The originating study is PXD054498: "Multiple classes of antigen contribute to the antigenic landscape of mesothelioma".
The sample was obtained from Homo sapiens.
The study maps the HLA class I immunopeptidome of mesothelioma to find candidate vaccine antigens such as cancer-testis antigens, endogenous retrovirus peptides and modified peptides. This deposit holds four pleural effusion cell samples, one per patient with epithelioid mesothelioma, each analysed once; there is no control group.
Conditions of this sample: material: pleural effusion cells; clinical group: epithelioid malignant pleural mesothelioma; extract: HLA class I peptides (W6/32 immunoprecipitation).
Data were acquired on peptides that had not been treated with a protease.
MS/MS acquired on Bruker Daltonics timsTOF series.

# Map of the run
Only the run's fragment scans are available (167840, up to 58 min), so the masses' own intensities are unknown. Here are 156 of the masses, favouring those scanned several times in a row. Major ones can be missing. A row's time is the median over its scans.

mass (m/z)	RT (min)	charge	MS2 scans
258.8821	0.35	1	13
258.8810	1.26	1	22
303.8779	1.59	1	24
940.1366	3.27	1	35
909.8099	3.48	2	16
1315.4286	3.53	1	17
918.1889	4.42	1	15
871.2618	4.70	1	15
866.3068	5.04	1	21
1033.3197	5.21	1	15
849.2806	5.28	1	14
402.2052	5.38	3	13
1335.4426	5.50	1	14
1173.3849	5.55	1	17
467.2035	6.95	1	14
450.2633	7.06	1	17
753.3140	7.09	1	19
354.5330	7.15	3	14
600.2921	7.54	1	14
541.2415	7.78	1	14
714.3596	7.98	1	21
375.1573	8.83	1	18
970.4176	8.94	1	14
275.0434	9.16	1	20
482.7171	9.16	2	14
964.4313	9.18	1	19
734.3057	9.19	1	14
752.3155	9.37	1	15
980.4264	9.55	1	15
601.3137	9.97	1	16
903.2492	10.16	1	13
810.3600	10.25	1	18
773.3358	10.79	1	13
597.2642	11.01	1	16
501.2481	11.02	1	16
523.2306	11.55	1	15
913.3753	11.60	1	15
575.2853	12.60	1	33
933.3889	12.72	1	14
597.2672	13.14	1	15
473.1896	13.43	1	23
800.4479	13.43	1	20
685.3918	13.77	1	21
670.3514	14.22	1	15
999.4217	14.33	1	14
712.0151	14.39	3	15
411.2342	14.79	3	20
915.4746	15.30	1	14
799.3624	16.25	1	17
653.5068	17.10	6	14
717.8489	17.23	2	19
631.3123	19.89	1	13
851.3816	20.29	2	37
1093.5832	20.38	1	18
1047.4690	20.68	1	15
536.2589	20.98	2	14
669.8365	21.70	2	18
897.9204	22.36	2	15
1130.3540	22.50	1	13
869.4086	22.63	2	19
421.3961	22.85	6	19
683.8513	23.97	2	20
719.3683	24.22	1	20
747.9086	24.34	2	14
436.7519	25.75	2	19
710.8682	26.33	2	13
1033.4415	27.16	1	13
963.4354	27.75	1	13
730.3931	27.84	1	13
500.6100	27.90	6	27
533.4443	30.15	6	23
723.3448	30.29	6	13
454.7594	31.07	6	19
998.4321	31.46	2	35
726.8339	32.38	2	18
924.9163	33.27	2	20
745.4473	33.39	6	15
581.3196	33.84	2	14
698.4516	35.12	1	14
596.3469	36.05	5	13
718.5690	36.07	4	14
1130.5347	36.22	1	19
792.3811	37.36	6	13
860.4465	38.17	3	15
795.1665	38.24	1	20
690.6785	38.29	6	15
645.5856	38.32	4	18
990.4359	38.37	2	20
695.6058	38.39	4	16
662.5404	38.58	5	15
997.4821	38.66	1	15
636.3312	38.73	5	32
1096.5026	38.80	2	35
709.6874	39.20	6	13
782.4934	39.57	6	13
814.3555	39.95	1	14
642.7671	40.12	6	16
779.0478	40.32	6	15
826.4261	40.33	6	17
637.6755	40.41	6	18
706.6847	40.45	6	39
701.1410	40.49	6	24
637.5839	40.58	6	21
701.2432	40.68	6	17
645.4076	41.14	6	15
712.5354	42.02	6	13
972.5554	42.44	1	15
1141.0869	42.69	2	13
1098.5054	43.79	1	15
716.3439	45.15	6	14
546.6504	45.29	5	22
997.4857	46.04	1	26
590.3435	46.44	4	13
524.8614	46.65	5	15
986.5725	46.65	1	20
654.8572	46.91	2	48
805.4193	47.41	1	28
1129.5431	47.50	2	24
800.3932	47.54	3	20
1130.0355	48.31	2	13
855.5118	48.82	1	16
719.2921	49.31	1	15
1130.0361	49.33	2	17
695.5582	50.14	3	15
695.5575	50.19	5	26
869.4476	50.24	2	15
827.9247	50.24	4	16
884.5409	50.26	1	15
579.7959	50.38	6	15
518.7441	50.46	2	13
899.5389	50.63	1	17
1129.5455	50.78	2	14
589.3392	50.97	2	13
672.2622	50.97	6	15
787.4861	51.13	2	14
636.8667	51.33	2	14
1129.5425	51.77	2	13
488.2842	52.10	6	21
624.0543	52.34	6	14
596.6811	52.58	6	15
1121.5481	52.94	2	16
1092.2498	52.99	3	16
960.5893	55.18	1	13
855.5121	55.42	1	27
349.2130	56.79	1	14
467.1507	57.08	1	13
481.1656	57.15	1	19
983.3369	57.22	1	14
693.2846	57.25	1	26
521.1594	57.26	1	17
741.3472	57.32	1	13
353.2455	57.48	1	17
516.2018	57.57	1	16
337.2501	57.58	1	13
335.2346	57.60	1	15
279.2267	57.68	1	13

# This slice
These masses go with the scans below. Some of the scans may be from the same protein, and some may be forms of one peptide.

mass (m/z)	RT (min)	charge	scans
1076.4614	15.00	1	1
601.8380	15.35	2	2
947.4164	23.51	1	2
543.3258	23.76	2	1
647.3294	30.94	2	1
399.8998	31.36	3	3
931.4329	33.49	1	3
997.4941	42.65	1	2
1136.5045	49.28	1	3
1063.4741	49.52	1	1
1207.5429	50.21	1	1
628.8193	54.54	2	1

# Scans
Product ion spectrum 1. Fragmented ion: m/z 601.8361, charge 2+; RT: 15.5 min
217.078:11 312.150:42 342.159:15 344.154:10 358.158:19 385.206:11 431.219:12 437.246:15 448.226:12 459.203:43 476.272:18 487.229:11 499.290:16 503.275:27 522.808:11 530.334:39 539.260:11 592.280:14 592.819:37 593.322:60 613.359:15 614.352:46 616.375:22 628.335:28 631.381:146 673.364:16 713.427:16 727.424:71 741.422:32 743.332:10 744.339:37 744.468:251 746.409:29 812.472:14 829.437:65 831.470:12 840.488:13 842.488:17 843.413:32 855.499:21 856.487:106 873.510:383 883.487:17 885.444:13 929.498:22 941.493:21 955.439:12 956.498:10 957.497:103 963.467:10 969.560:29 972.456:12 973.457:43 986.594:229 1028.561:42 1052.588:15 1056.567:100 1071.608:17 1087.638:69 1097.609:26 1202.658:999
Best hit: DTIELTRQVK (medium); alternatively DTLELTRQVK (very low)
Source protein: Homeobox protein cut-like 1 (CUX1, P39880) (or a close relative)
Assignments for the leading candidate:
  530.334 y4
  631.381 y5
  744.468 y6
  873.510 y7
  437.246 y7^2
  986.594 y8
  1087.638 y9
  217.078 b2
  459.203 b4
  829.437 b7
  957.497 b8
  1056.567 b9
  613.359 y5-H2O
  614.352 y5-NH3
  727.424 y6-NH3
  855.499 y7-H2O
  856.487 y7-NH3
  969.560 y8-NH3
  312.150 b3-H2O
  929.498 a8
  1028.561 a9
  592.819 precursor-H2O^2
  593.322 precursor-NH3^2
  1202.658 precursor
  499.290 int. LTRQ

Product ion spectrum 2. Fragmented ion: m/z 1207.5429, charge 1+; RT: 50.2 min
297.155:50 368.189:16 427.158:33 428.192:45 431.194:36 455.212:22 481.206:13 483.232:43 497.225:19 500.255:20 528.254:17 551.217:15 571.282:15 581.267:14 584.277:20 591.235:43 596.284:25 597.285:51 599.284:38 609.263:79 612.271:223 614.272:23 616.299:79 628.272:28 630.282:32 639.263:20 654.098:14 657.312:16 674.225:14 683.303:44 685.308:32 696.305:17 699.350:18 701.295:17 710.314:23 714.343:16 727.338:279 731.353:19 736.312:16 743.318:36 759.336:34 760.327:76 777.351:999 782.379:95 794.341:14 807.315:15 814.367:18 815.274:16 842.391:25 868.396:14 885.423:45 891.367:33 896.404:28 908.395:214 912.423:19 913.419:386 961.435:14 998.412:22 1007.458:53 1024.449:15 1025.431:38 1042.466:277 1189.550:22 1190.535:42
Best hit: AEVMPAQWEF (high)
Source protein: Glutamine synthetase (GLUL, P15104)
Assignments:
  481.206 y3
  609.263 y4
  777.351 y6
  908.395 y7
  1007.458 y8
  431.194 b4
  528.254 b5
  599.284 b6
  727.338 b7
  913.419 b8
  1042.466 b9
  759.336 y6-H2O
  760.327 y6-NH3
  891.367 y7-NH3
  581.267 b6-H2O
  710.314 b7-NH3
  896.404 b8-NH3
  1024.449 b9-H2O
  1025.431 b9-NH3
  500.255 a5
  571.282 a6
  699.350 a7
  885.423 a8
  297.155 int. PAQ
  428.192 int. MPAQ
  483.232 int. PAQW
  612.271 int. PAQWE

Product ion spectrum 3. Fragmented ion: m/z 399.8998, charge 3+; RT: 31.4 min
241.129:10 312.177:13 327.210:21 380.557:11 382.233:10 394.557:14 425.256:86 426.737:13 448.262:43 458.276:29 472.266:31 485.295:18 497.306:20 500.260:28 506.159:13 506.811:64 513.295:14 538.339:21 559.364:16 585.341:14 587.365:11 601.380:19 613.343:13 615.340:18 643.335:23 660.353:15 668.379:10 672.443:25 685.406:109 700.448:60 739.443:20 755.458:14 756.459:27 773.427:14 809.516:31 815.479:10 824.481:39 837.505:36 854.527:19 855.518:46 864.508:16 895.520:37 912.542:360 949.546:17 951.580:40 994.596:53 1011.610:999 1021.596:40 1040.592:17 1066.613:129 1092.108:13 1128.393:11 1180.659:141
Best hit: WVARFILHR (high)
Source protein: Glutamine synthetase (GLUL, P15104)
Assignments:
  312.177 y2
  425.256 y3
  538.339 y4
  685.406 y5
  912.542 y7
  1011.610 y8
  660.353 b5
  668.379 y5-NH3
  824.481 y6-NH3
  895.520 y7-NH3
  448.262 y7-NH3^2
  327.210 int. VAR

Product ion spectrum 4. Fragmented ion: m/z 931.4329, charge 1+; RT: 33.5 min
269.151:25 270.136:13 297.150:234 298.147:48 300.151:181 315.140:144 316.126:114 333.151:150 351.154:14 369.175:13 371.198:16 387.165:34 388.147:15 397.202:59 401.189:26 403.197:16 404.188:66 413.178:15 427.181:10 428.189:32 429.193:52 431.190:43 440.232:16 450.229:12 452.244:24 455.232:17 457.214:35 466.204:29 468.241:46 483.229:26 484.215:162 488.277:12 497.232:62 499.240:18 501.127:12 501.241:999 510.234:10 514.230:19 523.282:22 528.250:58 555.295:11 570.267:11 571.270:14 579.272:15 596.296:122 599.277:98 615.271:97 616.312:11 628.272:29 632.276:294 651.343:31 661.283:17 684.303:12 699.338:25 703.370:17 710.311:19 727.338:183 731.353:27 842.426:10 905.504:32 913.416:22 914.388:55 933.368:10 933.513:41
Against scan 2, this peptide measures about 276.11 Da lighter. Recurring here: scan 2's b4, b5, b6 and b7. Moved by the same mass: that scan's y4 to 333.151 (y2 here), y6 to 501.241 (y4 here), y7 to 632.276 (y5 here), y8 to 731.353 (y6 here).
Best hit: AEVMPAQW (high)
Source protein: Glutamine synthetase (GLUL, P15104)
Assignments:
  333.151 y2
  404.188 y3
  501.241 y4
  632.276 y5
  731.353 y6
  300.151 b3
  431.190 b4
  528.250 b5
  599.277 b6
  727.338 b7
  315.140 y2-H2O
  483.229 y4-H2O
  484.215 y4-NH3
  413.178 b4-H2O
  510.234 b5-H2O
  710.311 b7-NH3
  403.197 a4
  699.338 a7
  913.416 precursor-H2O
  914.388 precursor-NH3
  297.150 int. PAQ
  428.189 int. MPAQ

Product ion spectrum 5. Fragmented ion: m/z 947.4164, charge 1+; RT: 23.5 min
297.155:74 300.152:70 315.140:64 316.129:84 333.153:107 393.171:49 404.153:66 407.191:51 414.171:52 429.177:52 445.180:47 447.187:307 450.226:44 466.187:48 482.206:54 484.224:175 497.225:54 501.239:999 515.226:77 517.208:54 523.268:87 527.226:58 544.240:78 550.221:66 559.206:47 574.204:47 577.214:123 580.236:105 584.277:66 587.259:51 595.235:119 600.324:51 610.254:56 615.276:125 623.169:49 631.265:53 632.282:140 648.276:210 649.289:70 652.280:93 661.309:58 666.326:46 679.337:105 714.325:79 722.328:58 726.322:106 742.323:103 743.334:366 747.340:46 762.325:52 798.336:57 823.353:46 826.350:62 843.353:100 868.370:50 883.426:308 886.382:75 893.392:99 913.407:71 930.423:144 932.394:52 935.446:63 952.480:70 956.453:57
Compared with scan 4, this peptide measures about 15.98 Da heavier. The peaks in common include scan 4's b3, y2 and y4. Shifted by that mass: that scan's b5 to 544.240, b7 to 743.334, y6 to 747.340.
Best hit: AEVM(ox)PAQW (high)
Source protein: Glutamine synthetase (GLUL, P15104)
Assignments:
  333.153 y2
  501.239 y4
  648.276 y5
  747.340 y6
  300.152 b3
  447.187 b4
  544.240 b5
  615.276 b6
  743.334 b7
  315.140 y2-H2O
  584.277 y5-CH4SO
  429.177 b4-H2O
  679.337 b7-CH4SO
  883.426 precursor-CH4SO
  297.155 int. PAQ
  316.129 int. M(ox)PA
  649.289 y5 13C

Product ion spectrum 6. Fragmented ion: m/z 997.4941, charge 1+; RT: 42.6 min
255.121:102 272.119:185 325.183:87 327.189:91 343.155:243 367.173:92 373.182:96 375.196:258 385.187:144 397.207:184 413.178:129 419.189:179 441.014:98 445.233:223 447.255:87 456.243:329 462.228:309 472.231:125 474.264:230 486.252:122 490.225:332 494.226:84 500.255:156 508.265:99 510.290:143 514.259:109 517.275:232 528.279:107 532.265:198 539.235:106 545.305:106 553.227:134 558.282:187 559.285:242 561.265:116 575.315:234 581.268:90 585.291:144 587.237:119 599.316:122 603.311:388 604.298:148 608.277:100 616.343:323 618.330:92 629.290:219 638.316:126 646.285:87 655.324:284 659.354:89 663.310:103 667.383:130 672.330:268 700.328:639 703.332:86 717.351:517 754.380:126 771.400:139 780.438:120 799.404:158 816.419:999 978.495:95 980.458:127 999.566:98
Best hit: AEAAFLNVY (high)
Source protein: Homeobox protein cut-like 1 (CUX1, P39880)
Assignments:
  508.265 y4
  655.324 y5
  272.119 b3
  343.155 b4
  490.225 b5
  603.311 b6
  717.351 b7
  816.419 b8
  638.316 y5-NH3
  472.231 b5-H2O
  585.291 b6-H2O
  700.328 b7-NH3
  799.404 b8-NH3
  462.228 a5
  575.315 a6
  980.458 precursor-NH3
  375.196 int. FLN
  419.189 int. EAAF
  474.264 int. FLNV

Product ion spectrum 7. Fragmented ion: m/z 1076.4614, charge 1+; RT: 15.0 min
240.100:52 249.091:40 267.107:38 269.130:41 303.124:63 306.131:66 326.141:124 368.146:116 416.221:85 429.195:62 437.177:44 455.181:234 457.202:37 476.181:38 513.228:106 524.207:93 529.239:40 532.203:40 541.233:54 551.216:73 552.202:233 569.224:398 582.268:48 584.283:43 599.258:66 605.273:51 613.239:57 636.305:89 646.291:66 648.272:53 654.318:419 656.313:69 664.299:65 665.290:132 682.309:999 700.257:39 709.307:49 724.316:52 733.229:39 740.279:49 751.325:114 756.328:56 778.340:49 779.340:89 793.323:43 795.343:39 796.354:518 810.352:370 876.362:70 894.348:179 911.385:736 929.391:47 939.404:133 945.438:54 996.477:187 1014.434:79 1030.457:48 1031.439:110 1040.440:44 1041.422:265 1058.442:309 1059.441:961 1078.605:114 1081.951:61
Best hit: HETSNINDF (high)
Source protein: Glutamine synthetase (GLUL, P15104)
Assignments:
  709.307 y6
  810.352 y7
  939.404 y8
  267.107 b2
  368.146 b3
  455.181 b4
  569.224 b5
  682.309 b6
  796.354 b7
  911.385 b8
  793.323 y7-NH3
  437.177 b4-H2O
  551.216 b5-H2O
  552.202 b5-NH3
  664.299 b6-H2O
  665.290 b6-NH3
  778.340 b7-H2O
  779.340 b7-NH3
  894.348 b8-NH3
  541.233 a5
  654.318 a6
  1058.442 precursor-H2O
  1059.441 precursor-NH3
  303.124 int. TSN
  457.202 int. NIND

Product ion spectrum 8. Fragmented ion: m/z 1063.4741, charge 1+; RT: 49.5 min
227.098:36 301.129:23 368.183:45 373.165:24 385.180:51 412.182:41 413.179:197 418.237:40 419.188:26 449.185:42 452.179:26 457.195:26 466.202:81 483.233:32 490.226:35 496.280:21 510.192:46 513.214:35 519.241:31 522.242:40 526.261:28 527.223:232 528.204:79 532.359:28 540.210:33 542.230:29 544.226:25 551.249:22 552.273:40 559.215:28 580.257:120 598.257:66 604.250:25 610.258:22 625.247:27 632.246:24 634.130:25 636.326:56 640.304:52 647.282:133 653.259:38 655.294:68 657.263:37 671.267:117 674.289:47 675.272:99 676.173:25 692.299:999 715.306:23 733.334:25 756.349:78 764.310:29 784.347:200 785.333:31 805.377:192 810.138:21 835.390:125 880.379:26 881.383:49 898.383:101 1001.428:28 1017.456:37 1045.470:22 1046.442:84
Best hit: EELPEWNF (high)
Source protein: Glutamine synthetase (GLUL, P15104)
Assignments:
  466.202 y3
  692.299 y5
  805.377 y6
  598.257 b5
  784.347 b6
  898.383 b7
  674.289 y5-H2O
  675.272 y5-NH3
  580.257 b5-H2O
  880.379 b7-H2O
  756.349 a6
  1045.470 precursor-H2O
  1046.442 precursor-NH3
  227.098 int. PE
  301.129 int. WN
  413.179 int. PEW
  526.261 int. LPEW
  527.223 int. PEWN

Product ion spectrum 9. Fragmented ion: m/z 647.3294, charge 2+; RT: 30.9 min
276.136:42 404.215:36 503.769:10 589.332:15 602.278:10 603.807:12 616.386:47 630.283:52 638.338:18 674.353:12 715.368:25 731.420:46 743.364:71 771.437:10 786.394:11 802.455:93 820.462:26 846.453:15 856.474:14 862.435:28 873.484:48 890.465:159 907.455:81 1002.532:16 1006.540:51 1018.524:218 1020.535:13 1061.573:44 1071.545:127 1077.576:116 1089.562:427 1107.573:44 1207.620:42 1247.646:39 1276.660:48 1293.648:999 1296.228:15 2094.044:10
Best hit: SEADARIFKAW (high)
Source protein: Interferon regulatory factor 7 (IRF7, Q92985)
Assignments:
  276.136 y2
  404.215 y3
  820.462 y6
  1006.540 y8
  503.769 y8^2
  1077.576 y9
  603.807 y10^2
  630.283 b6
  743.364 b7
  890.465 b8
  1018.524 b9
  1089.562 b10
  1071.545 b10-H2O
  602.278 a6
  715.368 a7
  862.435 a8
  1061.573 a10
  638.338 precursor-H2O^2
  1293.648 precursor

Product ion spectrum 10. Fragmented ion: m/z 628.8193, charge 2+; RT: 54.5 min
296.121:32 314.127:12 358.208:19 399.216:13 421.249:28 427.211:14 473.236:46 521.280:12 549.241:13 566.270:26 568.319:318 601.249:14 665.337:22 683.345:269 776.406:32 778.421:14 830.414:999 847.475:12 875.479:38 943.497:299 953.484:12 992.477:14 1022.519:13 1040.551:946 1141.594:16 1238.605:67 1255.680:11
Best hit: DTPIFDFRVF (high)
Source protein: Interferon regulatory factor 7 (IRF7, Q92985)
Assignments:
  421.249 y3
  568.319 y4
  683.345 y5
  830.414 y6
  943.497 y7
  1040.551 y8
  1141.594 y9
  314.127 b3
  427.211 b4
  992.477 b8
  665.337 y5-H2O
  296.121 b3-H2O
  399.216 a4
  358.208 int. PIF
  473.236 int. PIFD
  566.270 int. FDFR
  776.406 int. PIFDFR

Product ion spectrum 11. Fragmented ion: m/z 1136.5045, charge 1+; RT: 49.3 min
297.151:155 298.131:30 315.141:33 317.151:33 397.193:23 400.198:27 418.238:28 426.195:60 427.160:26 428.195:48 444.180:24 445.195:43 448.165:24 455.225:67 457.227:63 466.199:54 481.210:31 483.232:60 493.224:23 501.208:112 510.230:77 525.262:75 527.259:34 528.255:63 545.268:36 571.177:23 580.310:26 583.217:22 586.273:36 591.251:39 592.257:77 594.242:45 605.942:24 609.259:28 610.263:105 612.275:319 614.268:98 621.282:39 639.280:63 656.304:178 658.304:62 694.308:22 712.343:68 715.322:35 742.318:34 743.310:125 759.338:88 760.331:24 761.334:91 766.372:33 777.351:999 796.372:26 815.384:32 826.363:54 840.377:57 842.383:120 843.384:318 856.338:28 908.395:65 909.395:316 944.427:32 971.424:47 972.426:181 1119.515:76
Relative to scan 2, the neutral mass is about 71.04 Da lighter. Shared peaks include scan 2's y3, y4, y6 and y7. Shifted by that mass: scan 2's b6 to 528.255 (b5 here), b7 to 656.304 (b6 here), b8 to 842.383 (b7 here), b9 to 971.424 (b8 here).
Best hit: EVMPAQWEF (high)
Source protein: Glutamine synthetase (GLUL, P15104)
Assignments:
  481.210 y3
  609.259 y4
  777.351 y6
  908.395 y7
  528.255 b5
  656.304 b6
  842.383 b7
  971.424 b8
  591.251 y4-H2O
  759.338 y6-H2O
  760.331 y6-NH3
  510.230 b5-H2O
  639.280 b6-NH3
  297.151 int. PAQ
  428.195 int. MPAQ
  444.180 int. QWE
  483.232 int. PAQW
  612.275 int. PAQWE

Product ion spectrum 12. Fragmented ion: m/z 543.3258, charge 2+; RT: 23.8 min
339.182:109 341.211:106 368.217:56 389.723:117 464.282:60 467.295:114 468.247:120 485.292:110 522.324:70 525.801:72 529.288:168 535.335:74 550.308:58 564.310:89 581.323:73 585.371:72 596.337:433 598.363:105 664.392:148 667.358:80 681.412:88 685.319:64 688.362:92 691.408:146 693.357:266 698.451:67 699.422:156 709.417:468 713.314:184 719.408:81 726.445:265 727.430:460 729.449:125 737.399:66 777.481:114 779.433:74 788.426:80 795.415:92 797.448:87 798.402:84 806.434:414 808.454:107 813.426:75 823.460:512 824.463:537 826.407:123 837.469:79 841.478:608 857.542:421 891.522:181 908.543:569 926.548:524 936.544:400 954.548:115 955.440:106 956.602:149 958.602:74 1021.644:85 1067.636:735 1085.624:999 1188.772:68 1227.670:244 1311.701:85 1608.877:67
Best hit: EVKKELNIL (high)
Source protein: Homeobox protein cut-like 1 (CUX1, P39880)
Assignments:
  729.449 y6
  857.542 y7
  956.602 y8
  485.292 b4
  727.430 b6
  841.478 b7
  954.548 b8
  341.211 y3-H2O
  467.295 b4-H2O
  596.337 b5-H2O
  709.417 b6-H2O
  823.460 b7-H2O
  824.463 b7-NH3
  936.544 b8-H2O
  926.548 a8

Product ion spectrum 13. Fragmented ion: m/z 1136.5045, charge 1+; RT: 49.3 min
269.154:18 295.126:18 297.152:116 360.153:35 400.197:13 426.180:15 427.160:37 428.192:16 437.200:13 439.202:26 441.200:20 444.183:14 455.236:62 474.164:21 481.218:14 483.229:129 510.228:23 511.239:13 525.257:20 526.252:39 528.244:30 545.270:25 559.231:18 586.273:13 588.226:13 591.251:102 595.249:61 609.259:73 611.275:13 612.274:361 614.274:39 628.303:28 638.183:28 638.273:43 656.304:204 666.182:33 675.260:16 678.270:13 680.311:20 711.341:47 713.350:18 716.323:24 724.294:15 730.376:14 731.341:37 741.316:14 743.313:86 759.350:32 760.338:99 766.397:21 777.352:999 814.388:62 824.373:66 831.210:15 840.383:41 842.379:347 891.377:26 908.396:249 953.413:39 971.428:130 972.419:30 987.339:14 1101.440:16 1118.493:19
The same precursor as scan 11 and at about the same time. Recurring here: that scan's b5, b6, b7, b8, y3, y4, y6 and y7.
Best hit: EVMPAQWEF (high)
Source protein: Glutamine synthetase (GLUL, P15104)
Assignments:
  295.126 y2
  481.218 y3
  609.259 y4
  680.311 y5
  777.352 y6
  908.396 y7
  360.153 b3
  528.244 b5
  656.304 b6
  842.379 b7
  971.428 b8
  591.251 y4-H2O
  759.350 y6-H2O
  760.338 y6-NH3
  891.377 y7-NH3
  439.202 b4-H2O
  510.228 b5-H2O
  824.373 b7-H2O
  953.413 b8-H2O
  628.303 a6
  814.388 a7
  1118.493 precursor-H2O
  297.152 int. PAQ
  426.180 int. QWE-H2O
  428.192 int. MPAQ
  444.183 int. QWE
  483.229 int. PAQW
  612.274 int. PAQWE
  511.239 b5-H2O 13C
  972.419 b8 13C

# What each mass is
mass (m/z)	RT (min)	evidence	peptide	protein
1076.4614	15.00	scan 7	HETSNINDF	GLUL
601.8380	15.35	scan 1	DTIELTRQVK (I or L uncertain)	CUX1 (or a close relative)
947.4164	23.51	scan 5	AEVM(ox)PAQW	GLUL
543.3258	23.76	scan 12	EVKKELNIL	CUX1
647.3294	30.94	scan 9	SEADARIFKAW	IRF7
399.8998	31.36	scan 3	WVARFILHR	GLUL
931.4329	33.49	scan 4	AEVMPAQW	GLUL
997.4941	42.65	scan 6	AEAAFLNVY	CUX1
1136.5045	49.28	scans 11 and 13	EVMPAQWEF	GLUL
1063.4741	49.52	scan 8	EELPEWNF	GLUL
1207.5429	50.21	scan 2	AEVMPAQWEF	GLUL
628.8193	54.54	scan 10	DTPIFDFRVF	IRF7

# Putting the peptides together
- Scans 1, 6 and 12: 3 peptides of Homeobox protein cut-like 1 (CUX1, P39880). These scans cover residues 74-82, 353-361 and 944-953 of its 1505 residues. 1 of the peptides could also come from a close relative.
- Scans 2, 3, 4, 5, 7, 8, 11 and 13: 6 peptides of Glutamine synthetase (GLUL, P15104). These scans cover residues 55-62, 195-204, 219-227 and 304-312 of its 373 residues.
- Scans 9 and 10: 2 peptides of Interferon regulatory factor 7 (IRF7, Q92985). These scans cover residues 53-63 and 401-410 of its 503 residues.